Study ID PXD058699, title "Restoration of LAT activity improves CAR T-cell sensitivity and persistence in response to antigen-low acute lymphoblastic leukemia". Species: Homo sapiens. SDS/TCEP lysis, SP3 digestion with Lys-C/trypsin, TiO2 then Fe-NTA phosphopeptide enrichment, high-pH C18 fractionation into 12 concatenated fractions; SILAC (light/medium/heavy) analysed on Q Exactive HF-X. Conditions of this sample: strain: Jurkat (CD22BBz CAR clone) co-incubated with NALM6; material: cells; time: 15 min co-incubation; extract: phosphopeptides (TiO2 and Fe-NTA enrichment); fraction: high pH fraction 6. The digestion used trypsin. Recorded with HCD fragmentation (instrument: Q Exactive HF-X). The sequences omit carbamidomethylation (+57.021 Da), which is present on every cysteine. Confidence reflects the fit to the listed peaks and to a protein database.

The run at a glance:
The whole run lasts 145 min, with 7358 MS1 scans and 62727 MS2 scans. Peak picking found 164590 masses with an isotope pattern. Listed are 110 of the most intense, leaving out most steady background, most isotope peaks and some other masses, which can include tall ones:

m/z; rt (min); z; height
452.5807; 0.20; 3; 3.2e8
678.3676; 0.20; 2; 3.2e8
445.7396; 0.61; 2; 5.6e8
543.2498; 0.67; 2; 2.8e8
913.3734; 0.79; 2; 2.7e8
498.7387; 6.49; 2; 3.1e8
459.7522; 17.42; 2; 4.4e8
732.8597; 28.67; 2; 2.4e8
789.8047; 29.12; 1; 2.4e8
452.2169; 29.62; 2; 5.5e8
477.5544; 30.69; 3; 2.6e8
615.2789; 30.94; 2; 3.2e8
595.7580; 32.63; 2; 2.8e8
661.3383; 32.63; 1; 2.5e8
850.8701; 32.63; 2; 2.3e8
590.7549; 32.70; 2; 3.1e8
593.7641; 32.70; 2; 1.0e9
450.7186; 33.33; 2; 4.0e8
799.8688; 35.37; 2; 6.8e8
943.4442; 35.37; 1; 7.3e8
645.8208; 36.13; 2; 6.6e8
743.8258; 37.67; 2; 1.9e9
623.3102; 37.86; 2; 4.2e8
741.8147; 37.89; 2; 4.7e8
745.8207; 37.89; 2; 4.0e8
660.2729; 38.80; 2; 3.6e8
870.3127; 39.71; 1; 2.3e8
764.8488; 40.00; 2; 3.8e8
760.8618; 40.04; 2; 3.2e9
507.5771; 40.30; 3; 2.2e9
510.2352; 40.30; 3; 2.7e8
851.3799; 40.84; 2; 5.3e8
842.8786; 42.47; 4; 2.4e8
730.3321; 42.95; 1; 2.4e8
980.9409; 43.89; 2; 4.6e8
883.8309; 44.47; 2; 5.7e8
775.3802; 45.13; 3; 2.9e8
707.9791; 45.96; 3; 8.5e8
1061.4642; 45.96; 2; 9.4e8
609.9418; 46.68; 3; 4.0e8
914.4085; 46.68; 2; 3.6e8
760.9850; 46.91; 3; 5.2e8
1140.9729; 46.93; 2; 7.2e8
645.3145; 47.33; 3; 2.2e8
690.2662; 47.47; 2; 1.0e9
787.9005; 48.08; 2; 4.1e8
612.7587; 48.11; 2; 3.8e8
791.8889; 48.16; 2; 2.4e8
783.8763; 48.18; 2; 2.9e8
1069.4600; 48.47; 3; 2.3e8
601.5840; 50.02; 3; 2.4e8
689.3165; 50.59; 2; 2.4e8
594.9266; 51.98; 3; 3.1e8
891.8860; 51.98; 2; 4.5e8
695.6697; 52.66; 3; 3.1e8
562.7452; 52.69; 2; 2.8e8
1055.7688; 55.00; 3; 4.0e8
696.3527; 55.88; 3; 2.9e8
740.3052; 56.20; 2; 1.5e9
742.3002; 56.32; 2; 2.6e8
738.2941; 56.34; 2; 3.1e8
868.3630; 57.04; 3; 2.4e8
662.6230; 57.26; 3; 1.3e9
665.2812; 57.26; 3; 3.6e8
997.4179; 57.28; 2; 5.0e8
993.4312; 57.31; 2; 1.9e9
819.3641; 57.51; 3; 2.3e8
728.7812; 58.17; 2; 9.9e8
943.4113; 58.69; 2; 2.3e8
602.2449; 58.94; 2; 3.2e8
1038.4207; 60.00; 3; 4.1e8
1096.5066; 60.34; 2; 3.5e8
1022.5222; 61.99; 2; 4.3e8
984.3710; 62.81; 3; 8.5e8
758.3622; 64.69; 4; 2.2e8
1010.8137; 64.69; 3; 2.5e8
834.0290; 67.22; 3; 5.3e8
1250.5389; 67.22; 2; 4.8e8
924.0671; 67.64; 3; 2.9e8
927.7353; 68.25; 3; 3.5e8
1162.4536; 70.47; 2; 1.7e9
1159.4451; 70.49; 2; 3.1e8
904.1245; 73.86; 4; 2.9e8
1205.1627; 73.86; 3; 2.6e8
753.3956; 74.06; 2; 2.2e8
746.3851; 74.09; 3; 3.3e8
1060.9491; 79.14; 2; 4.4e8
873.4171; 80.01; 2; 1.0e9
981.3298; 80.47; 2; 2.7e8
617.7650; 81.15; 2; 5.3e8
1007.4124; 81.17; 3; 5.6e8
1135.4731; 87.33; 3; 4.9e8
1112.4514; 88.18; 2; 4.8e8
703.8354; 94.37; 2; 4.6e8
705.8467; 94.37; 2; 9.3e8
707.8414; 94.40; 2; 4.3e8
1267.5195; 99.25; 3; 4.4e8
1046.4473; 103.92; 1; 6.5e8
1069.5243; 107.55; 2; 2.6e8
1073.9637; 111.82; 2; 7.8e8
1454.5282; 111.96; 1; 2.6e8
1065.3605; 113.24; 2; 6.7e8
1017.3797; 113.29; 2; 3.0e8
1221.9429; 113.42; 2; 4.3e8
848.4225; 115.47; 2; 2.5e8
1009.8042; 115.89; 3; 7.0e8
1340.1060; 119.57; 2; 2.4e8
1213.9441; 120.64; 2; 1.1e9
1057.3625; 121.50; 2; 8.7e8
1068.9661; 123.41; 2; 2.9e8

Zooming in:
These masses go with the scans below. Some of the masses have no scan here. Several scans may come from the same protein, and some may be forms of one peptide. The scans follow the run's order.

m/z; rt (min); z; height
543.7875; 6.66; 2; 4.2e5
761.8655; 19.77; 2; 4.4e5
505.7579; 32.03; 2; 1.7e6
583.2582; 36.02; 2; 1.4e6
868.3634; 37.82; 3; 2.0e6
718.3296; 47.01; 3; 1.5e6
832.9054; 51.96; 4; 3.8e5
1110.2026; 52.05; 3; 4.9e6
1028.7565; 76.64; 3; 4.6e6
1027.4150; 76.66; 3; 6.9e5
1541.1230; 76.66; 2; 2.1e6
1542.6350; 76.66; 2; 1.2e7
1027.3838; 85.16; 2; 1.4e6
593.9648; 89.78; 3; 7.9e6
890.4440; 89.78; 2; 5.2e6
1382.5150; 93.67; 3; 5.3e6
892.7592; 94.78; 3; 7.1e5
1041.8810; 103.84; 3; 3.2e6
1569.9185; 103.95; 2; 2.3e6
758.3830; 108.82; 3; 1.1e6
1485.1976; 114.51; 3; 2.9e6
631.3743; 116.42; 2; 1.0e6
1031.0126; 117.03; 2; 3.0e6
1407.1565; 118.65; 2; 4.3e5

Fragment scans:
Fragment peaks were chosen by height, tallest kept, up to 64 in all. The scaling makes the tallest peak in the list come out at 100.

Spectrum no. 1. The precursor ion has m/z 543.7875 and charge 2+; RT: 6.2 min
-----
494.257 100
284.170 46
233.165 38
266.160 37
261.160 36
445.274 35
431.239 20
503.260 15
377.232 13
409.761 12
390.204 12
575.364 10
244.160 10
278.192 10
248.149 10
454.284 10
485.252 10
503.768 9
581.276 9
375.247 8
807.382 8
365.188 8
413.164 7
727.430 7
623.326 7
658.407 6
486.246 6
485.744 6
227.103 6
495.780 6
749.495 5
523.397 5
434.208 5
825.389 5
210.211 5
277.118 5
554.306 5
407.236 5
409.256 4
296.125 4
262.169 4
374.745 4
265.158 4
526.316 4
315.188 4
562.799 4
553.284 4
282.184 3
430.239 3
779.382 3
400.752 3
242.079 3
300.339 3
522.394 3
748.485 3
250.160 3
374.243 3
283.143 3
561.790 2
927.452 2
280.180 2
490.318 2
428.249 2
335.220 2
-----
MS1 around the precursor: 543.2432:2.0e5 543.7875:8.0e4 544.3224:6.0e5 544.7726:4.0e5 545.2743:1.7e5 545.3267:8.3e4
Fragment matches: 280.180: y2+ +EK[Label:2H(4)]; 377.232: y3+ +P; 490.318: y4+ +L; 658.407: y6+ +PA; 825.389: y7+ +S[Phospho]; 262.169: b2+ +EK[Label:2H(4)]; 807.382: b7+; 727.430: y7-H3PO4+; 244.160: b2-H2O+; 428.249: b4-H3PO4+
Proposed peptide: EK[Label:2H(4)]S[Phospho]PALPEK[Label:2H(4)]
Confidence: 65%
Protein: Tubulinyl-Tyr carboxypeptidase 2 (VASH2, Q86V25), if the peptide is right

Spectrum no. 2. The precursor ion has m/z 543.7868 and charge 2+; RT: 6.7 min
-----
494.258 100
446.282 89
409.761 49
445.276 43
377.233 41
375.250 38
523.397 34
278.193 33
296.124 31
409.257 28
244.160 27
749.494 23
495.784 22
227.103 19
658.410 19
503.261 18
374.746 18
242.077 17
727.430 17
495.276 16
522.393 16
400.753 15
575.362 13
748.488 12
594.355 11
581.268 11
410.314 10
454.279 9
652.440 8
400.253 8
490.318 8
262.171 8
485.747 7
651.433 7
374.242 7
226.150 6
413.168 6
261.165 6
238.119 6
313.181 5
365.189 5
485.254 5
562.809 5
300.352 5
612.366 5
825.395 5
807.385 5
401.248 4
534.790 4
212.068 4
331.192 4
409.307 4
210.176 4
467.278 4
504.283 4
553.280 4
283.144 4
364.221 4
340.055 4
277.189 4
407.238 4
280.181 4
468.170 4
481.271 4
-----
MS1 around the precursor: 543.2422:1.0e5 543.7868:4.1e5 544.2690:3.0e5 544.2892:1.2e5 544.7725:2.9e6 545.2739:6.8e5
Fragment matches: 280.181: y2+ +EK[Label:2H(4)]; 377.233: y3+ +P; 490.318: y4+ +L; 658.410: y6+ +PA; 825.395: y7+ +S[Phospho]; 262.171: b2+ +EK[Label:2H(4)]; 807.385: b7+; 727.430: y7-H3PO4+; 364.221: y7-H3PO4++; 244.160: b2-H2O+; 331.192: b3-H3PO4+; 612.366: b6-H3PO4+; 534.790: p-H2O++
Proposed peptide: EK[Label:2H(4)]S[Phospho]PALPEK[Label:2H(4)]
Confidence: 99%
Protein: Tubulinyl-Tyr carboxypeptidase 2 (VASH2, Q86V25)

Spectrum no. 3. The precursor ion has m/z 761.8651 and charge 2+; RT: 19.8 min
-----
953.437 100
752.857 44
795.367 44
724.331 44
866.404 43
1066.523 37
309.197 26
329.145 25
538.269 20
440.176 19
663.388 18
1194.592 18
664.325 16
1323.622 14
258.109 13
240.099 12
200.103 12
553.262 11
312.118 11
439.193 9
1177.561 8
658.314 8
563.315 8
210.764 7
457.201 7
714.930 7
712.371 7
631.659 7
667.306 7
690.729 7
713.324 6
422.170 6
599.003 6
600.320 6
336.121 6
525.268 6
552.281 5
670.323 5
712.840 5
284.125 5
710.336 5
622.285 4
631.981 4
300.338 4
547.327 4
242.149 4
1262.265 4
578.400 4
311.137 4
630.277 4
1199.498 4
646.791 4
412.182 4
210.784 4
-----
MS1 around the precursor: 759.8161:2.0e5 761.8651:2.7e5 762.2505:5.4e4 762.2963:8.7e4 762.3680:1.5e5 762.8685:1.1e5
Fragment matches: 309.197: y3+ +AGR[Label:13C(6)]; 538.269: y6+ +GGD; 667.306: y7+ +E; 724.331: y8+ +G; 795.367: y9+ +A; 866.404: y10+ +A; 953.437: y11+ +S; 1066.523: y12+ +L; 1323.622: y14+ +EQ; 200.103: b2+ +QA; 329.145: b3+ +E; 457.201: b4+ +Q; 1177.561: y13-NH3+; 311.137: b3-H2O+; 312.118: b3-NH3+; 439.193: b4-H2O+; 440.176: b4-NH3+; 552.281: b5-H2O+; 553.262: b5-NH3+; 752.857: p-H2O++; 240.099: internal EQ-H2O; 242.149: internal QL; 258.109: internal EQ
Proposed peptide: QAEQLSAAGEGGDAGR[Label:13C(6)]
Confidence: 99%
Protein: RNA-binding protein PNO1 (PNO1, Q9NRX1)

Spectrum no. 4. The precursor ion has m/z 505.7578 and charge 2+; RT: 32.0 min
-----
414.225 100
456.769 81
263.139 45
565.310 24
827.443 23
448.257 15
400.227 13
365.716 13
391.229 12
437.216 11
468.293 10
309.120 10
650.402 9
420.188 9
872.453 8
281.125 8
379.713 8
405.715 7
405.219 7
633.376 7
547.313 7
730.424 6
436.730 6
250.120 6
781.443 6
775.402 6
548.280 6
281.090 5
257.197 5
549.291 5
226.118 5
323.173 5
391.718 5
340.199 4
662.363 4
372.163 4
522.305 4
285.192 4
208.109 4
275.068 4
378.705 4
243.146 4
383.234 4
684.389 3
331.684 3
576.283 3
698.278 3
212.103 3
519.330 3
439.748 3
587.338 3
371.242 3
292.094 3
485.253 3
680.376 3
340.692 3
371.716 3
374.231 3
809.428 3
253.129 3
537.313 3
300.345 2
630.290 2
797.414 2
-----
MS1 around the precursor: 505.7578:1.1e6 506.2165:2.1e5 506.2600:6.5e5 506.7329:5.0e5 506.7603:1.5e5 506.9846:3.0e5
Fragment matches: 263.139: y2+ +PF; 519.330: y4+ +KK; 633.376: y5+ +N; 730.424: y6+ +P; 365.716: y6++; 281.090: b2+ +IS[Phospho]; 400.227: y7-H3PO4++; 522.305: b5-H3PO4+; 650.402: b6-H3PO4+; 374.231: b7-H3PO4++; 456.769: p-H3PO4++; 340.199: internal PNK; 371.242: internal NKK; 468.293: internal PNKK
Proposed peptide: IS[Phospho]PNKKPF
Confidence: 99%
Protein: Germinal-center associated nuclear protein (MCM3AP, O60318)

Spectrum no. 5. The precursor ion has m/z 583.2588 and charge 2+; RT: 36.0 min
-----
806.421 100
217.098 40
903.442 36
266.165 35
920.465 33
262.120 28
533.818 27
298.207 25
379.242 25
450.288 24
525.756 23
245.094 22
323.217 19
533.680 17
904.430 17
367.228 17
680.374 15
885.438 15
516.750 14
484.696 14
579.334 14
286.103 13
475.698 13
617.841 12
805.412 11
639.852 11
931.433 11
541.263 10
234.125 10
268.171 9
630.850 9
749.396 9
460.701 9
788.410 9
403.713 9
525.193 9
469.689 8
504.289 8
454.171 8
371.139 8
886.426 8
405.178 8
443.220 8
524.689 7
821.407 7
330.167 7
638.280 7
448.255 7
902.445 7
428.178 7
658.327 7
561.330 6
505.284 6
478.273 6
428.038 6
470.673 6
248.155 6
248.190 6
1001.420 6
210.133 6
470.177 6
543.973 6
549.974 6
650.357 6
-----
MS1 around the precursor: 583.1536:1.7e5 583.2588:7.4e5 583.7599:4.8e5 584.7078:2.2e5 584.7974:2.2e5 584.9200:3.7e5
Fragment matches: 266.165: y2+ +DK[Label:2H(4)]; 379.242: y3+ +L; 450.288: y4+ +A; 579.334: y5+ +E; 680.374: y6+ +T; 262.120: b2+ +FN; 248.155: y2-H2O+; 749.396: y7-H3PO4+; 806.421: y8-H3PO4+; 403.713: y8-H3PO4++; 920.465: y9-H3PO4+; 1001.420: y9-NH3+; 245.094: b2-NH3+; 234.125: a2+
Proposed peptide: FNGS[Phospho]TEALDK[Label:2H(4)]
Confidence: 98%
Protein: Neurabin-2 (PPP1R9B, Q96SB3)

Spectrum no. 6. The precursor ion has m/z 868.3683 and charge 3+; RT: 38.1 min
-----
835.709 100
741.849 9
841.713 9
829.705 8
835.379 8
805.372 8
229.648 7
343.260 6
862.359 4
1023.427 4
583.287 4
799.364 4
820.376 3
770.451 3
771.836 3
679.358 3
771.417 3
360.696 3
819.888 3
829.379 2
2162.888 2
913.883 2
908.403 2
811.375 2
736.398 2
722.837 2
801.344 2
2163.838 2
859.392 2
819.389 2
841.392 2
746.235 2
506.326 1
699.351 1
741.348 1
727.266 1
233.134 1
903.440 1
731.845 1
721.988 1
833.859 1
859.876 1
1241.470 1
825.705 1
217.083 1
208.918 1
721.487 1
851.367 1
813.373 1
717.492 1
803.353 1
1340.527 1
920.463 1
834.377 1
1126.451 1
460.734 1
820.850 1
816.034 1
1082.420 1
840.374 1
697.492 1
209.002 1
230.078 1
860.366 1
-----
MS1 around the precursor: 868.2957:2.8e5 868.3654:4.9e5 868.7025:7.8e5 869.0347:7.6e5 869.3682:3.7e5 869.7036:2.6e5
Fragment matches: 343.260: y2+ +R[Label:13C(6)]R[Label:13C(6)]; 229.648: y3++ +D; 360.696: y5++ +FD; 920.463: y7+ +AE; 460.734: y7++; 583.287: y10++ +SSA; 741.849: y13++ +TSE; 799.364: y14++ +D; 903.440: y7-NH3+; 913.883: y16-H3PO4++; 233.134: b2-NH3+; 908.403: b8-H3PO4+; 1023.427: b9-H3PO4+; 835.709: p-H3PO4+++; 862.359: p-H2O+++; 217.083: internal DT
Proposed peptide: SR[Label:13C(6)]ENSVCS[Phospho]DTSESSAAEFDDR[Label:13C(6)]R[Label:13C(6)]
Confidence: 90%
Protein: Unconventional prefoldin RPB5 interactor 1 (URI1, O94763)

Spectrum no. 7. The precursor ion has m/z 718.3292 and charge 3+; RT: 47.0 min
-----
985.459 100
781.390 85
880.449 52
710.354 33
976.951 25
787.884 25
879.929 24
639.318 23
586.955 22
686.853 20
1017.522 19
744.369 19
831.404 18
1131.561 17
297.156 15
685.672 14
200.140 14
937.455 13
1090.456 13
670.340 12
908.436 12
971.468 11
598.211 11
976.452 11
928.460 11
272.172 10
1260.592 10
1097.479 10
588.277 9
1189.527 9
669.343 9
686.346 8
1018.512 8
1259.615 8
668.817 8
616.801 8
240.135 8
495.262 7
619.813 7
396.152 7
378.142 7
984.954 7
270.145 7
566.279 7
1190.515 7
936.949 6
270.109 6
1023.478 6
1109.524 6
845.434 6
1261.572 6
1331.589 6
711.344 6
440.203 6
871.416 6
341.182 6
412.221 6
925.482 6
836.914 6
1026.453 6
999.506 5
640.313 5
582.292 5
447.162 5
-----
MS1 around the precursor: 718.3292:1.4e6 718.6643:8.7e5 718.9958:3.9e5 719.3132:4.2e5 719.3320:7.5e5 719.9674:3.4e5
Fragment matches: 495.262: y4+; 582.292: y5+ +S; 639.318: y6+ +G; 710.354: y7+ +A; 781.390: y8+ +A; 880.449: y9+ +V; 1017.522: y10+ +H; 1131.561: y11+ +N; 566.279: y11++; 1259.615: y12+ +Q; 686.853: y13++ +L; 744.369: y14++ +D; 787.884: y15++ +S; 831.404: y16++ +S; 879.929: y17++ +P; 908.436: y18++ +G; 936.949: y19++ +G; 999.506: y10-H2O+; 871.416: y17-NH3++; 971.468: y20-H3PO4++; 240.135: b3-H3PO4+; 297.156: b4-H3PO4+; 588.277: b12-H3PO4++; 685.672: p-H3PO4+++; 937.455: y19++ isotope
Proposed peptide: LS[Phospho]GGPSSDLQNHVAAGSGQER[Label:13C(6)]
Confidence: 99%
Protein: Histone-lysine N-methyltransferase 2D (KMT2D, O14686)

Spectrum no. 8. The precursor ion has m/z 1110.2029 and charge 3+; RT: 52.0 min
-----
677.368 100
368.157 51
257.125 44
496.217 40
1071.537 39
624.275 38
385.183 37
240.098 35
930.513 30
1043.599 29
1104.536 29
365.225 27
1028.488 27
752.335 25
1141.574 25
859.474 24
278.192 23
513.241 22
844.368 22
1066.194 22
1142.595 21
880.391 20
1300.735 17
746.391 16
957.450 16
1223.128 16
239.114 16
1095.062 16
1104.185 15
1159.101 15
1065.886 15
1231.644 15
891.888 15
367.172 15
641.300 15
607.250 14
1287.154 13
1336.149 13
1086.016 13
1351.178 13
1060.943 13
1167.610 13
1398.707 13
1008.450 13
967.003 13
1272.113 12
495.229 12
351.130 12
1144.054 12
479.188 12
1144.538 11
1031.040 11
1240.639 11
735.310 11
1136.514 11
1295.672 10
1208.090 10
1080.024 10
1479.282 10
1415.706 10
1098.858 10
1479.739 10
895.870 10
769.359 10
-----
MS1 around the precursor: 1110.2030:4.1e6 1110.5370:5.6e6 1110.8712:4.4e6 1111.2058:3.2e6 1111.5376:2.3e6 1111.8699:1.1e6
Fragment matches: 278.192: y2+ +PR[Label:13C(6)]; 365.225: y3+ +S; 677.368: y6+ +PSQ; 844.368: y7+ +S[Phospho]; 957.450: y8+ +L; 1028.488: y9+ +A; 1141.574: y10+ +L; 1240.639: y11+ +V; 1398.707: y13+ +SA; 257.125: b2+ +QQ; 385.183: b3+ +Q; 513.241: b4+ +Q; 641.300: b5+ +Q; 769.359: b6+ +Q; 746.391: y7-H3PO4+; 859.474: y8-H3PO4+; 930.513: y9-H3PO4+; 1043.599: y10-H3PO4+; 1300.735: y13-H3PO4+; 1080.024: y19-NH3++; 1144.054: y20-NH3++; 1167.610: y21-H3PO4++; 1208.090: y21-NH3++; 1231.644: y22-H3PO4++; 1272.113: y22-NH3++; 1295.672: y23-H3PO4++; 1336.149: y23-NH3++; 239.114: b2-H2O+; 240.098: b2-NH3+; 367.172: b3-H2O+; 368.157: b3-NH3+; 495.229: b4-H2O+; 496.217: b4-NH3+; 624.275: b5-NH3+; 752.335: b6-NH3+; 880.391: b7-NH3+; 1008.450: b8-NH3+; 1136.514: b9-NH3+; 1104.536: p-NH3+++
Proposed peptide: QQQQQQQQQQQQQQHSAVLALS[Phospho]PSQSPR[Label:13C(6)]
Confidence: 99%
Protein: Histone-lysine N-methyltransferase 2D (KMT2D, O14686)

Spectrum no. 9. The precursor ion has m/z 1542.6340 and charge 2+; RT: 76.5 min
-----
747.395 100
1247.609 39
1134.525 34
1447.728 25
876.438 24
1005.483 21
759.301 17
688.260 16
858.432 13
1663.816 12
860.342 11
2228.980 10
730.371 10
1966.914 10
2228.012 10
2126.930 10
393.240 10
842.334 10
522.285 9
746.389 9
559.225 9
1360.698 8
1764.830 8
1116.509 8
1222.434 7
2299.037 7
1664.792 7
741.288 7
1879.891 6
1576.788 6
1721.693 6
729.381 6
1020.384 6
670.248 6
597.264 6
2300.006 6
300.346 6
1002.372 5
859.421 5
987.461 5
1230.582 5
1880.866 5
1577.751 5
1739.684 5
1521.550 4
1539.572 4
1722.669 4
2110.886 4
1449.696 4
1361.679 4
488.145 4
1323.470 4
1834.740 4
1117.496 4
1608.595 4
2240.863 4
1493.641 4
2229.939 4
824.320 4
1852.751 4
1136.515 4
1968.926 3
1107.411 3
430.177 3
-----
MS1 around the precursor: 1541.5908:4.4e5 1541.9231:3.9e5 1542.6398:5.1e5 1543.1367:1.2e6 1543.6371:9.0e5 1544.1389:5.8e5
Fragment matches: 393.240: y3+ +NQK[Label:2H(4)]; 522.285: y4+ +E; 747.395: y6+ +PQ; 876.438: y7+ +E; 1005.483: y8+ +E; 1134.525: y9+ +E; 1247.609: y10+ +L; 1360.698: y11+ +I; 1447.728: y12+ +S; 1576.788: y13+ +E; 1663.816: y14+ +S; 1764.830: y15+ +T; 1879.891: y16+ +D; 1966.914: y17+ +S; 2126.930: y18+ +C; 2228.012: y19+ +T; 2299.037: y20+ +A; 729.381: y6-H2O+; 730.371: y6-NH3+; 858.432: y7-H2O+; 859.421: y7-NH3+; 987.461: y8-H2O+; 1116.509: y9-H2O+; 1117.496: y9-NH3+; 1230.582: y10-NH3+; 430.177: b4-H3PO4+; 559.225: b5-H3PO4+; 688.260: b6-H3PO4+; 759.301: b7-H3PO4+; 860.342: b8-H3PO4+; 1020.384: b9-H3PO4+; 1107.411: b10-H3PO4+; 1222.434: b11-H3PO4+; 1323.470: b12-H3PO4+; 1539.572: b14-H3PO4+; 1739.684: b16-H3PO4+; 1852.751: b17-H3PO4+; 1493.641: p-H3PO4++; 597.264: internal PQENQ
Proposed peptide: SIS[Phospho]CEEATCSDTSESILEEEPQENQK[Label:2H(4)]
Confidence: 70%
Other contenders: S[Phospho]ISCEEATCSDTSESILEEEPQENQK[Label:2H(4)] (prob. 25%)
The peaks do not settle the modification site.
Protein: Unconventional prefoldin RPB5 interactor 1 (URI1, O94763)

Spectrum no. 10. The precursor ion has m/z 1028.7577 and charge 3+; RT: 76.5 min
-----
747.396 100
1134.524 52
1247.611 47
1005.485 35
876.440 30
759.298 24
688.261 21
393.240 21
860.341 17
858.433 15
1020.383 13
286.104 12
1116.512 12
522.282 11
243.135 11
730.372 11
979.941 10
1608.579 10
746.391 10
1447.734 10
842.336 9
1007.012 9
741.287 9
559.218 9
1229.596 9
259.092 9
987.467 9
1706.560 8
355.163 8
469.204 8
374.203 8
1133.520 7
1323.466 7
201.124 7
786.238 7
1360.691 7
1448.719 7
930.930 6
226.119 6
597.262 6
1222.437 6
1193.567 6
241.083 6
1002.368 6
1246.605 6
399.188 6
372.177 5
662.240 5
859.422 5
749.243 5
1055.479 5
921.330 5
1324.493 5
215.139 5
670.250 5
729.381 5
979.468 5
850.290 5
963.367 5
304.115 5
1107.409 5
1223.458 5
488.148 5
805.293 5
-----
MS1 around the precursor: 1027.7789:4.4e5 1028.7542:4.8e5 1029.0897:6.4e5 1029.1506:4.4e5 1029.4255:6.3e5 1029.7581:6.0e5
Fragment matches: 393.240: y3+ +NQK[Label:2H(4)]; 522.282: y4+ +E; 747.396: y6+ +PQ; 374.203: y6++; 876.440: y7+ +E; 1005.485: y8+ +E; 1134.524: y9+ +E; 1247.611: y10+ +L; 1360.691: y11+ +I; 1447.734: y12+ +S; 201.124: b2+ +SI; 786.238: b6+; 729.381: y6-H2O+; 730.372: y6-NH3+; 858.433: y7-H2O+; 859.422: y7-NH3+; 987.467: y8-H2O+; 1116.512: y9-H2O+; 1229.596: y10-H2O+; 559.218: b5-H3PO4+; 688.261: b6-H3PO4+; 759.298: b7-H3PO4+; 860.341: b8-H3PO4+; 1020.383: b9-H3PO4+; 1107.409: b10-H3PO4+; 1222.437: b11-H3PO4+; 1706.560: b15-H2O+; 215.139: internal LE-CO; 226.119: internal PQ; 241.083: internal EE-H2O; 243.135: internal LE; 259.092: internal EE; 286.104: internal SDT-H2O; 304.115: internal SDT; 355.163: internal EPQ; 372.177: internal LEE; 469.204: internal PQEN; 597.262: internal PQENQ
Proposed peptide: SIS[Phospho]CEEATCSDTSESILEEEPQENQK[Label:2H(4)]
Confidence: 90%
Other contenders: S[Phospho]ISCEEATCSDTSESILEEEPQENQK[Label:2H(4)] (prob. 10%)
The peaks do not settle the modification site.
Protein: Unconventional prefoldin RPB5 interactor 1 (URI1, O94763)

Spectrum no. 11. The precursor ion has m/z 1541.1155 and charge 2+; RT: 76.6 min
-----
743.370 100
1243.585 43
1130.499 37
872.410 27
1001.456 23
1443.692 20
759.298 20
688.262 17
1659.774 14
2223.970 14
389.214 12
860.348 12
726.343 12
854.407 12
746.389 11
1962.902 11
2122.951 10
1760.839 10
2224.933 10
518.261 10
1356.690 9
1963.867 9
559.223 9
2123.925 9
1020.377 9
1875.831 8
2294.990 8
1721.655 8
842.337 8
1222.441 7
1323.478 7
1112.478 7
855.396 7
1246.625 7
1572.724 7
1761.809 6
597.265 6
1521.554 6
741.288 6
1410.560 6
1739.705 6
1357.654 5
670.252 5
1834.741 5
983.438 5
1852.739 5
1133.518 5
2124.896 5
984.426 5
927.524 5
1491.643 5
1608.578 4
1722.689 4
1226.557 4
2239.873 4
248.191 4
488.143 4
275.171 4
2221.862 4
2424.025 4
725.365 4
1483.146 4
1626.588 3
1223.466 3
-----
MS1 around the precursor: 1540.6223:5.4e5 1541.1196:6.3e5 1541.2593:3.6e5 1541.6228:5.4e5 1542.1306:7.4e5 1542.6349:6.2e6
Fragment matches: 275.171: y2+ +QK; 389.214: y3+ +N; 518.261: y4+ +E; 743.370: y6+ +PQ; 872.410: y7+ +E; 1001.456: y8+ +E; 1130.499: y9+ +E; 1243.585: y10+ +L; 1356.690: y11+ +I; 1443.692: y12+ +S; 1572.724: y13+ +E; 1659.774: y14+ +S; 1760.839: y15+ +T; 1875.831: y16+ +D; 1962.902: y17+ +S; 2223.970: y19+ +TC; 1112.478: y19++; 2294.990: y20+ +A; 2424.025: y21+ +E; 725.365: y6-H2O+; 726.343: y6-NH3+; 854.407: y7-H2O+; 855.396: y7-NH3+; 983.438: y8-H2O+; 984.426: y8-NH3+; 1226.557: y10-NH3+; 559.223: b5-H3PO4+; 688.262: b6-H3PO4+; 759.298: b7-H3PO4+; 860.348: b8-H3PO4+; 1020.377: b9-H3PO4+; 1222.441: b11-H3PO4+; 1323.478: b12-H3PO4+; 1626.588: b15-H3PO4+; 1739.705: b16-H3PO4+; 1852.739: b17-H3PO4+; 2239.873: b20-H3PO4+; 1491.643: p-H3PO4++; 597.265: internal PQENQ
Proposed peptide: SIS[Phospho]CEEATCSDTSESILEEEPQENQK selected as M+1
Confidence: 55%
Other contenders: S[Phospho]ISCEEATCSDTSESILEEEPQENQK selected as M+1 (prob. 45%)
The peaks do not settle the modification site.
Protein: Unconventional prefoldin RPB5 interactor 1 (URI1, O94763)

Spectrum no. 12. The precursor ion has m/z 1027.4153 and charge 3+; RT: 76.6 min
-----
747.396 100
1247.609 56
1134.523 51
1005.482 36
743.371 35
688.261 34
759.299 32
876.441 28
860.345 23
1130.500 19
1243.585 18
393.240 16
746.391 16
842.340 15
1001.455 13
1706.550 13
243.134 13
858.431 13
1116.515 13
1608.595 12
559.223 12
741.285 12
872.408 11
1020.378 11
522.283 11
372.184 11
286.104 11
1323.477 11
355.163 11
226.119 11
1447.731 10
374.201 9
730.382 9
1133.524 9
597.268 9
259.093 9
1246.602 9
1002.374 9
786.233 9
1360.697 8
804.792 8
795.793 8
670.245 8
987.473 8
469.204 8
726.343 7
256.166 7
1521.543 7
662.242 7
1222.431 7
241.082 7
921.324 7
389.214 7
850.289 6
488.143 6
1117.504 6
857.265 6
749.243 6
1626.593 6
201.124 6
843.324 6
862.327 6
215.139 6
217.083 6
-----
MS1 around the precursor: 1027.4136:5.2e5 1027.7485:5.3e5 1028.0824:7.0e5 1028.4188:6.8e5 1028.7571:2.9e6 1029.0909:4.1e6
Against scan 10, the neutral mass is about 4.03 Da lighter. Shared peaks include scan 10's b2+ and b6+. Moved by the same mass, divided by the ion's charge: scan 10's y3+ to 389.214, y6+ to 743.371, y6++ to 372.184, y7+ to 872.408, y8+ to 1001.455.
Fragment matches: 389.214: y3+ +NQK; 743.371: y6+ +PQE; 372.184: y6++; 872.408: y7+ +E; 1001.455: y8+ +E; 1130.500: y9+ +E; 1243.585: y10+ +L; 201.124: b2+ +SI; 786.233: b6+; 857.265: b7+ +A; 726.343: y6-NH3+; 559.223: b5-H3PO4+; 688.261: b6-H3PO4+; 759.299: b7-H3PO4+; 860.345: b8-H3PO4+; 1020.378: b9-H3PO4+; 1222.431: b11-H3PO4+; 1323.477: b12-H3PO4+; 1626.593: b15-H3PO4+; 1706.550: b15-H2O+; 355.163: internal EPQ; 469.204: internal PQEN
Proposed peptide: SIS[Phospho]CEEATCSDTSESILEEEPQENQK
Confidence: 60%
Other contenders: S[Phospho]ISCEEATCSDTSESILEEEPQENQK (prob. 35%)
The peaks do not settle the modification site.
Protein: Unconventional prefoldin RPB5 interactor 1 (URI1, O94763)

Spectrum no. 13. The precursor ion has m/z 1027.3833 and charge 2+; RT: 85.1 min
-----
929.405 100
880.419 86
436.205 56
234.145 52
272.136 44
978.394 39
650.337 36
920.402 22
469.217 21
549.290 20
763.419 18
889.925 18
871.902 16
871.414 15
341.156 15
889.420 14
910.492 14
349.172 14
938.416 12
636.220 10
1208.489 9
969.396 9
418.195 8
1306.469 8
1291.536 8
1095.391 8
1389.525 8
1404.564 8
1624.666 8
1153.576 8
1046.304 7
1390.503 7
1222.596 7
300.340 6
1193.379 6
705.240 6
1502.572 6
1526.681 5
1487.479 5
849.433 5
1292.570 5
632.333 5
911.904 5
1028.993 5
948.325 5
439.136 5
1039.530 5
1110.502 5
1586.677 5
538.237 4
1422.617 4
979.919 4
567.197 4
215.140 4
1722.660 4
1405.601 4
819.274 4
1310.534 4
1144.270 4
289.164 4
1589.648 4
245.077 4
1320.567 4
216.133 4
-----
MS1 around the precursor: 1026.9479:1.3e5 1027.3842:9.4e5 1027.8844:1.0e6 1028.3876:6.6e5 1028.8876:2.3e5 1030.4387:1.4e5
Fragment matches: 234.145: y2+ +SK; 349.172: y3+ +D; 436.205: y4+ +S; 549.290: y5+ +I; 650.337: y6+ +T; 763.419: y7+ +L; 910.492: y8+ +F; 1039.530: y9+ +E; 1153.576: y10+ +N; 1320.567: y11+ +S[Phospho]; 272.136: b2+ +RD; 439.136: b3+ +S[Phospho]; 567.197: b4+ +Q; 1144.270: b8+; 216.133: y2-H2O+; 418.195: y4-H2O+; 632.333: y6-H2O+; 1222.596: y11-H3PO4+; 341.156: b3-H3PO4+; 469.217: b4-H3PO4+; 636.220: b5-H3PO4+; 1046.304: b8-H3PO4+; 1193.379: b9-H3PO4+; 1306.469: b10-H3PO4+; 1487.479: b11-H2O+; 1722.660: b14-H3PO4+; 978.394: p-H3PO4++; 215.140: internal LT
Proposed peptide: RDS[Phospho]QS[Phospho]S[Phospho]NEFLTISDSK
Confidence: 98%
Protein: BMP-2-inducible protein kinase (BMP2K, Q9NSY1)

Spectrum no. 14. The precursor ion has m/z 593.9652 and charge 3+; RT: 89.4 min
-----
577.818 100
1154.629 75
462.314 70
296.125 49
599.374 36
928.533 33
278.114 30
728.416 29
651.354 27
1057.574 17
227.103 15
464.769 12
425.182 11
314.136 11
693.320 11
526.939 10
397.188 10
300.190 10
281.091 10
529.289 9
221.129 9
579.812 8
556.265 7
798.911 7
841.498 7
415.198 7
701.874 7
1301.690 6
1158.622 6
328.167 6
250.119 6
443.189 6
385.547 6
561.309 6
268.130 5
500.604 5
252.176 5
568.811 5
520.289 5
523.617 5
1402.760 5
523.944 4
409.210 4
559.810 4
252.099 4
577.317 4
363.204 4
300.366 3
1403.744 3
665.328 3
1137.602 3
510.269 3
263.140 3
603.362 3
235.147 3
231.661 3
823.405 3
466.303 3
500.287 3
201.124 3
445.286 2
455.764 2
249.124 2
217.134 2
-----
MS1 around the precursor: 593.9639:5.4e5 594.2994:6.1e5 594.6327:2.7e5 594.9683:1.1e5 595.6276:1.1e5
Fragment matches: 252.176: y2+ +AR[Label:13C(6)]; 462.314: y4+ +PL; 231.661: y4++; 599.374: y5+ +H; 300.190: y5++; 728.416: y6+ +E; 841.498: y7+ +I; 928.533: y8+ +S; 464.769: y8++; 1057.574: y9+ +E; 529.289: y9++; 1154.629: y10+ +P; 577.818: y10++; 1301.690: y11+ +F; 651.354: y11++; 701.874: y12++ +T; 500.604: y13+++ +P; 281.091: b2+ +LS[Phospho]; 445.286: y4-NH3+; 455.764: y8-H2O++; 520.289: y9-H2O++; 1137.602: y10-NH3+; 568.811: y10-H2O++; 561.309: p-H3PO4+++; 201.124: internal SI; 221.129: internal TF-CO; 227.103: internal PE; 249.124: internal TF; 296.125: internal PES-H2O; 314.136: internal PES; 556.265: internal PESIE; 693.320: internal PESIEH
Proposed peptide: LS[Phospho]PTFPESIEHPLAR[Label:13C(6)]
Confidence: 99%
Protein: RNA-binding E3 ubiquitin-protein ligase MEX3C (MEX3C, Q5U5Q3)

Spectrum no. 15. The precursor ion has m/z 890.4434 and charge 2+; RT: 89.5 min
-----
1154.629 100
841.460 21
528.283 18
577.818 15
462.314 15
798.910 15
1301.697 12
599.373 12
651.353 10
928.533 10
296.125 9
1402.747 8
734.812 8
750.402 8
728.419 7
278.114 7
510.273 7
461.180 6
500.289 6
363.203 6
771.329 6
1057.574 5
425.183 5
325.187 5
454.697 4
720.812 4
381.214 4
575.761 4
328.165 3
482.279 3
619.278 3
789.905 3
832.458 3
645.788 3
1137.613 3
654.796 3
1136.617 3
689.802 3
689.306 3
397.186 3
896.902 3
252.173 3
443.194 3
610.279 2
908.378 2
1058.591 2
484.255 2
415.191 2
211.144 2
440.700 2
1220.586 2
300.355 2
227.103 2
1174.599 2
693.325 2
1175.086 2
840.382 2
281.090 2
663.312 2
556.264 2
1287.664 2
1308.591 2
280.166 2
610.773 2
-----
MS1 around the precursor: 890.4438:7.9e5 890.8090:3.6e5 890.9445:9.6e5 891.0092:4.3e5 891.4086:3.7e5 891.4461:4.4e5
The same neutral mass as scan 14, in a different charge state and at about the same time. Recurring here: that scan's y5+, y6+, y8+, y9+, y10+, y10++, y11+ and y11++.
Fragment matches: 252.173: y2+ +AR[Label:13C(6)]; 462.314: y4+ +PL; 599.373: y5+ +H; 728.419: y6+ +E; 928.533: y8+ +SI; 1057.574: y9+ +E; 1154.629: y10+ +P; 577.818: y10++; 1301.697: y11+ +F; 651.353: y11++; 1402.747: y12+ +T; 750.402: y13++ +P; 281.090: b2+ +LS[Phospho]; 1136.617: y10-H2O+; 280.166: b3-H3PO4+; 381.214: b4-H3PO4+; 461.180: b4-H2O+; 528.283: b5-H3PO4+; 841.460: p-H3PO4++; 211.144: internal PL; 227.103: internal PE; 556.264: internal PESIE; 693.325: internal PESIEH; 1137.613: y10-H2O+ isotope
Proposed peptide: LS[Phospho]PTFPESIEHPLAR[Label:13C(6)]
Confidence: 99%
Protein: RNA-binding E3 ubiquitin-protein ligase MEX3C (MEX3C, Q5U5Q3)

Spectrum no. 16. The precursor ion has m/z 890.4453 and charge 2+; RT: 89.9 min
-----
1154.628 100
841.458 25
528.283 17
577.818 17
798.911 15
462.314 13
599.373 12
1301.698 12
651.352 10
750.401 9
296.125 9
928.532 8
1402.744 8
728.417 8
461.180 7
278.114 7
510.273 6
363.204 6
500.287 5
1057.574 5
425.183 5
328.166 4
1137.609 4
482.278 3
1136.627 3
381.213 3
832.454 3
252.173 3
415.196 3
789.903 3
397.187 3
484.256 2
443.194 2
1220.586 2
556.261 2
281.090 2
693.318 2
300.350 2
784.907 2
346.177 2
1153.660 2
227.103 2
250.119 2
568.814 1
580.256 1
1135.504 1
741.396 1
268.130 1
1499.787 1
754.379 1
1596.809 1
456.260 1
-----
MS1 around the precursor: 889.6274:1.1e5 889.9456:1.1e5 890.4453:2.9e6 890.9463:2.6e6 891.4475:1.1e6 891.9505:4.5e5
The same neutral mass as scan 14, at another charge and at about the same time. The peaks in common include that scan's y5+, y6+, y8+, y9+, y10+, y10++, y11+ and y11++.
Fragment matches: 462.314: y4+; 599.373: y5+ +H; 728.417: y6+ +E; 928.532: y8+ +SI; 1057.574: y9+ +E; 1154.628: y10+ +P; 577.818: y10++; 1301.698: y11+ +F; 651.352: y11++; 1402.744: y12+ +T; 1499.787: y13+ +P; 750.401: y13++; 281.090: b2+ +LS[Phospho]; 456.260: y8-NH3++; 1136.627: y10-H2O+; 1137.609: y10-NH3+; 568.814: y10-H2O++; 741.396: y13-H2O++; 784.907: y14-H3PO4++; 381.213: b4-H3PO4+; 461.180: b4-H2O+; 528.283: b5-H3PO4+; 754.379: b7-H3PO4+; 1220.586: b11-H3PO4+; 841.458: p-H3PO4++; 227.103: internal PE; 328.166: internal PTF-H2O; 346.177: internal PTF; 556.261: internal PESIE; 693.318: internal PESIEH
Proposed peptide: LS[Phospho]PTFPESIEHPLAR[Label:13C(6)]
Confidence: 99%
Protein: RNA-binding E3 ubiquitin-protein ligase MEX3C (MEX3C, Q5U5Q3)

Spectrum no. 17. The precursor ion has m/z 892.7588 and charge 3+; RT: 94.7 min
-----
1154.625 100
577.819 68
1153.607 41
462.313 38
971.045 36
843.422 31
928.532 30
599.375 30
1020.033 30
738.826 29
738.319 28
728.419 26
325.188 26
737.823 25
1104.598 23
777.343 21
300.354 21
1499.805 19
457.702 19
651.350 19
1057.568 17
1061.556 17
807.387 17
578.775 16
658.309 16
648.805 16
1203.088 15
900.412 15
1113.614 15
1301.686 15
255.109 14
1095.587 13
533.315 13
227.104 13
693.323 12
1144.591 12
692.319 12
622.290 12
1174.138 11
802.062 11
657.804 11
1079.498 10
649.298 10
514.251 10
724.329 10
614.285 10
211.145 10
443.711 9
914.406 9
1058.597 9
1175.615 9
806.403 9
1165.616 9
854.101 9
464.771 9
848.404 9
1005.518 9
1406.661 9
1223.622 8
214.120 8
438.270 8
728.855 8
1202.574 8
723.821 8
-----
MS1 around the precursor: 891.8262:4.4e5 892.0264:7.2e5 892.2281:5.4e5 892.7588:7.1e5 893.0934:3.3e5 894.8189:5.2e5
Compared with scan 16, the neutral mass is about 896.38 Da heavier. The peaks in common include that scan's y6+, y8+, y9+, y10+, y10++, y11+, y11++ and y13+.
Fragment matches: 462.313: y4+; 599.375: y5+ +H; 728.419: y6+ +E; 928.532: y8+ +SI; 464.771: y8++; 1057.568: y9+ +E; 1154.625: y10+ +P; 577.819: y10++; 1301.686: y11+ +F; 651.350: y11++; 1499.805: y13+ +PT; 1020.033: y17++; 1202.574: y20++ +PST[Phospho]; 971.045: y17-H3PO4++; 1061.556: y18-H3PO4++; 1153.607: y20-H3PO4++; 255.109: b3-H2O+; 1079.498: b10-H3PO4+; 211.145: internal PL; 227.104: internal PE; 693.323: internal PESIEH
Proposed peptide: GSQPST[Phospho]PR[Label:13C(6)]LS[Phospho]PTFPESIEHPLAR[Label:13C(6)]
Confidence: 95%
Protein: RNA-binding E3 ubiquitin-protein ligase MEX3C (MEX3C, Q5U5Q3)

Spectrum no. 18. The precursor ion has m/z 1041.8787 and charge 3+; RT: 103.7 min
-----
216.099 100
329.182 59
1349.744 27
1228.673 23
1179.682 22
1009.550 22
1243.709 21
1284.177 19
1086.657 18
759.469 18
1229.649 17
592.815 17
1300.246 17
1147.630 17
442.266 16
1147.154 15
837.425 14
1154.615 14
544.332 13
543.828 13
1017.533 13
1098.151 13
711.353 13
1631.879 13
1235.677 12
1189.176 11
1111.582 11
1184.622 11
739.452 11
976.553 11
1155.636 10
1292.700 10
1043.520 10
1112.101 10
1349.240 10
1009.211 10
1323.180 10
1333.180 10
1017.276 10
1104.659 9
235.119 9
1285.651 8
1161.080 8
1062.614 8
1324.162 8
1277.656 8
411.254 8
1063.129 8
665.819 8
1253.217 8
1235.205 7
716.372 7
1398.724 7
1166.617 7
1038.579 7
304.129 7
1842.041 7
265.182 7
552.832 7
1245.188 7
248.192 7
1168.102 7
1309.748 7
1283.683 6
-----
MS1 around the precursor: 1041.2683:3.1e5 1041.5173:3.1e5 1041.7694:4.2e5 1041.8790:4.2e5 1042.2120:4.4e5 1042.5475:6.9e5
Fragment matches: no ion series assigned
Proposed peptide: unassigned

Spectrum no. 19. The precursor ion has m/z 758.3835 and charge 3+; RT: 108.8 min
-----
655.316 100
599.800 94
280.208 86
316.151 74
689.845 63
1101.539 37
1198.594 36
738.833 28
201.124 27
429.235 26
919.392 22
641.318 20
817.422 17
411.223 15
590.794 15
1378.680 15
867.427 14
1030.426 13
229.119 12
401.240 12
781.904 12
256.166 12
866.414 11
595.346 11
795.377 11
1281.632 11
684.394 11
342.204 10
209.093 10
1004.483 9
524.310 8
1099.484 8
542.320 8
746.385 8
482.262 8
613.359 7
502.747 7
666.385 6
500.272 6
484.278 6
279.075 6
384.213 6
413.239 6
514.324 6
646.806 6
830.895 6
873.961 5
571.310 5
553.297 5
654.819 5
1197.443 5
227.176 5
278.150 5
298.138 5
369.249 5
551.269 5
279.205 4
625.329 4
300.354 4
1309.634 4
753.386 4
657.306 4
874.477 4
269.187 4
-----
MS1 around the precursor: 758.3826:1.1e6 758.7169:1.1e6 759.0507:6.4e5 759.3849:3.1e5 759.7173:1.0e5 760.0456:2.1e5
Fragment matches: 280.208: y2+ +VR[Label:13C(6)]; 625.329: y5+ +TED; 753.386: y6+ +Q; 867.427: y7+ +N; 1004.483: y8+ +H; 502.747: y8++; 1101.539: y9+ +P; 551.269: y9++; 1198.594: y10+ +P; 599.800: y10++; 738.833: y12++ +PT[Phospho]; 795.377: y13++ +L; 830.895: y14++ +A; 866.414: y15++ +A; 201.124: b2+ +SL; 316.151: b3+ +D; 429.235: b4+ +L; 542.320: b5+ +L; 613.359: b6+ +A; 684.394: b7+ +A; 590.794: y10-H2O++; 1281.632: y11-H3PO4+; 641.318: y11-H3PO4++; 1378.680: y12-H3PO4+; 689.845: y12-H3PO4++; 746.385: y13-H3PO4++; 781.904: y14-H3PO4++; 817.422: y15-H3PO4++; 873.961: y16-H3PO4++; 298.138: b3-H2O+; 411.223: b4-H2O+; 524.310: b5-H2O+; 595.346: b6-H2O+; 666.385: b7-H2O+; 401.240: a4+; 514.324: a5+; 227.176: internal LL; 229.119: internal LD; 256.166: internal LAA; 279.075: internal PT[Phospho]; 342.204: internal LDL; 369.249: internal LLAA; 413.239: internal DLLA
Proposed peptide: SLDLLAALPT[Phospho]PPHNQTEDVR[Label:13C(6)]
Confidence: 99%
Protein: Histone-lysine N-methyltransferase 2D (KMT2D, O14686)

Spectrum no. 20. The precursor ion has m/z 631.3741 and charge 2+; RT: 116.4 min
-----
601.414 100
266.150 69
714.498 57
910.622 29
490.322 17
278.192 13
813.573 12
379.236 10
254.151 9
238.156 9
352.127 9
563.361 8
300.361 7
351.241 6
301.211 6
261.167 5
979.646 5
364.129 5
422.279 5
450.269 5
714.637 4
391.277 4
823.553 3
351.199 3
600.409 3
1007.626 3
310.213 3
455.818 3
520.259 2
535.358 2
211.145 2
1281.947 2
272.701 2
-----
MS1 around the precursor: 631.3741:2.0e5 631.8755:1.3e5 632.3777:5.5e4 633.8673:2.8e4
Fragment matches: 278.192: y2+ +PR[Label:13C(6)]; 391.277: y3+ +I; 601.414: y5+ +PL; 301.211: y5++; 714.498: y6+ +I; 813.573: y7+ +V; 910.622: y8+ +P; 455.818: y8++; 352.127: b3+ +ALS[Phospho]; 261.167: y2-NH3+; 979.646: y9-H3PO4+; 490.322: y9-H3PO4++; 254.151: b3-H3PO4+; 351.199: b4-H3PO4+; 450.269: b5-H3PO4+; 563.361: b6-H3PO4+; 211.145: internal IP; 310.213: internal PVI; 364.129: internal S[Phospho]PV
Proposed peptide: ALS[Phospho]PVIPLIPR[Label:13C(6)]
Confidence: 99%
Protein: Histone-lysine N-methyltransferase 2D (KMT2D, O14686)

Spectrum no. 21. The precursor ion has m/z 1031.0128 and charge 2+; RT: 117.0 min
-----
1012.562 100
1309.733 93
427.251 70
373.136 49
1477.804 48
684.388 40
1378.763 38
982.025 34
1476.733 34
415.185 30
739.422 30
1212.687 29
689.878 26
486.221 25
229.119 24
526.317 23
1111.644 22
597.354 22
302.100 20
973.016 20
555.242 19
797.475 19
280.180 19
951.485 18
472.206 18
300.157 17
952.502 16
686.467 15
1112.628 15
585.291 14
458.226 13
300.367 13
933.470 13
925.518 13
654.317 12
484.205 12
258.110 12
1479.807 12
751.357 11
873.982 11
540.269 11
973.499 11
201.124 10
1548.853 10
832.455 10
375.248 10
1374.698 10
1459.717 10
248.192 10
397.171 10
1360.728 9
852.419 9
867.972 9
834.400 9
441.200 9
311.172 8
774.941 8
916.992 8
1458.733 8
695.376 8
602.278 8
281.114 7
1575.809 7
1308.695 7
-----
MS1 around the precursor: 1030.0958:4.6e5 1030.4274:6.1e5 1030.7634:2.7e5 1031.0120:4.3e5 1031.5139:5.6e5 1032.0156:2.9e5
Fragment matches: 280.180: y2+ +EK[Label:2H(4)]; 427.251: y3+ +F; 526.317: y4+ +V; 597.354: y5+ +A; 684.388: y6+ +S; 797.475: y7+ +L; 925.518: y8+ +Q; 1012.562: y9+ +S; 1111.644: y10+ +V; 1212.687: y11+ +T; 1309.733: y12+ +P; 1476.733: y13+ +S[Phospho]; 1575.809: y14+ +V; 229.119: b2+ +LD; 300.157: b3+ +A; 415.185: b4+ +D; 486.221: b5+ +A; 585.291: b6+ +V; 1378.763: y13-H3PO4+; 1458.733: y13-H2O+; 1459.717: y13-NH3+; 689.878: y13-H3PO4++; 1477.804: y14-H3PO4+; 739.422: y14-H3PO4++; 1548.853: y15-H3PO4+; 774.941: y15-H3PO4++; 832.455: y16-H3PO4++; 867.972: y17-H3PO4++; 397.171: b4-H2O+; 654.317: b7-H3PO4+; 751.357: b8-H3PO4+; 852.419: b9-H3PO4+; 951.485: b10-H3PO4+; 201.124: a2+; 458.226: a5+; 982.025: p-H3PO4++; 258.110: internal ADA; 302.100: internal DAD; 373.136: internal DADA
Proposed peptide: LDADAVS[Phospho]PTVSQLSAVFEK[Label:2H(4)]
Confidence: 99%
Protein: Neurabin-2 (PPP1R9B, Q96SB3)

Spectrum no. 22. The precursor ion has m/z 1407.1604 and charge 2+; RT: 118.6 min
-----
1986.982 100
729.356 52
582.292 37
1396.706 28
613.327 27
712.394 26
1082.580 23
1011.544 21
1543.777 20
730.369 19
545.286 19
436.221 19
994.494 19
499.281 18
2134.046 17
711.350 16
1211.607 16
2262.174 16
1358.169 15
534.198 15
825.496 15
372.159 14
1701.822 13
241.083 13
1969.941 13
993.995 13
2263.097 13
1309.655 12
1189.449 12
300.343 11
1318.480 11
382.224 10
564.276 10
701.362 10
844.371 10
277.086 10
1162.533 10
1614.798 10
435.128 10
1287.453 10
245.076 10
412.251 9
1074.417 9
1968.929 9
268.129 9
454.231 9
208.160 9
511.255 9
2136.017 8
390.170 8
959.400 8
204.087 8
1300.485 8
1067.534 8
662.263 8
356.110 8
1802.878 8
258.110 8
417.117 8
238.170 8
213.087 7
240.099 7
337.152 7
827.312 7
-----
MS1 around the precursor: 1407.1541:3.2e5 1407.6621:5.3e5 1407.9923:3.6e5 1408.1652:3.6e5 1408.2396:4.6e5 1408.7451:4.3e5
Fragment matches: 208.160: y2+ +GK[Label:2H(4)]; 412.251: y4+ +GF; 499.281: y5+ +S; 613.327: y6+ +N; 712.394: y7+ +V; 1011.544: y10+ +GEI; 1082.580: y11+ +A; 1396.706: y14+ +GQE; 1543.777: y15+ +F; 1614.798: y16+ +A; 1701.822: y17+ +S; 1802.878: y18+ +T; 1986.982: y20+ +PS; 993.995: y20++; 2134.046: y21+ +F; 1067.534: y21++; 1969.941: y20-NH3+; 268.129: b3-H3PO4+; 435.128: b4-H2O+; 454.231: b5-H3PO4+; 534.198: b5-H2O+; 511.255: b6-H3PO4+; 582.292: b7-H3PO4+; 662.263: b7-H2O+; 729.356: b8-H3PO4+; 1358.169: p-H3PO4++; 240.099: internal QE-H2O; 258.110: internal QE; 994.494: y20++ isotope
Proposed peptide: S[Phospho]PTSVGAFPSTSAFGQEAGEIVNSGFGK[Label:2H(4)]
Confidence: 85%
Other contenders: SPT[Phospho]SVGAFPSTSAFGQEAGEIVNSGFGK[Label:2H(4)] (prob. 5%); SPTS[Phospho]VGAFPSTSAFGQEAGEIVNSGFGK[Label:2H(4)] (prob. 5%)
The peaks do not settle the modification site.
Protein: Germinal-center associated nuclear protein (MCM3AP, O60318)

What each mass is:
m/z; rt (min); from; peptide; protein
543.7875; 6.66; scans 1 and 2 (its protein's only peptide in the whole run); EK[Label:2H(4)]S[Phospho]PALPEK[Label:2H(4)]; VASH2 (rests on one peptide)
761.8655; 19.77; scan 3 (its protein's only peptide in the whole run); QAEQLSAAGEGGDAGR[Label:13C(6)]; PNO1 (rests on one peptide)
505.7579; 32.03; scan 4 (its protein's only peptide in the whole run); IS[Phospho]PNKKPF; MCM3AP (rests on one peptide)
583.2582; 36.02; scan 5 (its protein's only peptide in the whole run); FNGS[Phospho]TEALDK[Label:2H(4)]; PPP1R9B (rests on one peptide)
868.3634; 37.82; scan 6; SR[Label:13C(6)]ENSVCS[Phospho]DTSESSAAEFDDR[Label:13C(6)]R[Label:13C(6)]; URI1
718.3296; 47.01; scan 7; LS[Phospho]GGPSSDLQNHVAAGSGQER[Label:13C(6)]; KMT2D
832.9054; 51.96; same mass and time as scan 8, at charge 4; QQQQQQQQQQQQQQHSAVLALS[Phospho]PSQSPR[Label:13C(6)]; KMT2D
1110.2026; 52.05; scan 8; QQQQQQQQQQQQQQHSAVLALS[Phospho]PSQSPR[Label:13C(6)]; KMT2D
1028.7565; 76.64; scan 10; SIS[Phospho]CEEATCSDTSESILEEEPQENQK[Label:2H(4)] (site uncertain); URI1
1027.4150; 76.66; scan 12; SIS[Phospho]CEEATCSDTSESILEEEPQENQK (site uncertain); URI1
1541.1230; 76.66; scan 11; SIS[Phospho]CEEATCSDTSESILEEEPQENQK selected as M+1 (site uncertain); URI1
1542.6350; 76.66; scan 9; SIS[Phospho]CEEATCSDTSESILEEEPQENQK[Label:2H(4)] (site uncertain); URI1
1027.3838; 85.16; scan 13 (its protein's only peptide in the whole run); RDS[Phospho]QS[Phospho]S[Phospho]NEFLTISDSK; BMP2K (rests on one peptide)
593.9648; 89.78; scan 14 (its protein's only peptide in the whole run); LS[Phospho]PTFPESIEHPLAR[Label:13C(6)]; MEX3C (rests on one peptide)
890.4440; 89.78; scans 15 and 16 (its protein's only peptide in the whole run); LS[Phospho]PTFPESIEHPLAR[Label:13C(6)]; MEX3C (rests on one peptide)
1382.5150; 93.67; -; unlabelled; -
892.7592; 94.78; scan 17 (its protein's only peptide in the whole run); GSQPST[Phospho]PR[Label:13C(6)]LS[Phospho]PTFPESIEHPLAR[Label:13C(6)]; MEX3C (rests on one peptide)
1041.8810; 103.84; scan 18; unlabelled; -
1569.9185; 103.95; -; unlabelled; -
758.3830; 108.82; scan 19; SLDLLAALPT[Phospho]PPHNQTEDVR[Label:13C(6)]; KMT2D
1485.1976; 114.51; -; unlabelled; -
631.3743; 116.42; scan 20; ALS[Phospho]PVIPLIPR[Label:13C(6)]; KMT2D
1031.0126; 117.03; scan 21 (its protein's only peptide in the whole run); LDADAVS[Phospho]PTVSQLSAVFEK[Label:2H(4)]; PPP1R9B (rests on one peptide)
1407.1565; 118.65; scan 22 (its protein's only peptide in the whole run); S[Phospho]PTSVGAFPSTSAFGQEAGEIVNSGFGK[Label:2H(4)] (site uncertain); MCM3AP (rests on one peptide)

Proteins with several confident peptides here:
- Scans 4 and 22: 2 peptides of Germinal-center associated nuclear protein (MCM3AP, O60318). These scans cover residues 114-141 and 507-514 of its 1980 residues.
- Scans 5 and 21: 2 peptides of Neurabin-2 (PPP1R9B, Q96SB3). These scans cover residues 189-217 of its 817 residues.
- Scans 6, 9, 10, 11 and 12: 2 peptides of Unconventional prefoldin RPB5 interactor 1 (URI1, O94763). These scans cover residues 414-435 and 440-465 of its 535 residues.
- Scans 7, 8, 19 and 20: 4 peptides of Histone-lysine N-methyltransferase 2D (KMT2D, O14686). These scans cover residues 3462-3482, 3599-3626, 4673-4692 and 4736-4746 of its 5537 residues.
- Scans 14, 15, 16 and 17: 2 peptides of RNA-binding E3 ubiquitin-protein ligase MEX3C (MEX3C, Q5U5Q3). These scans cover residues 536-558 of its 659 residues.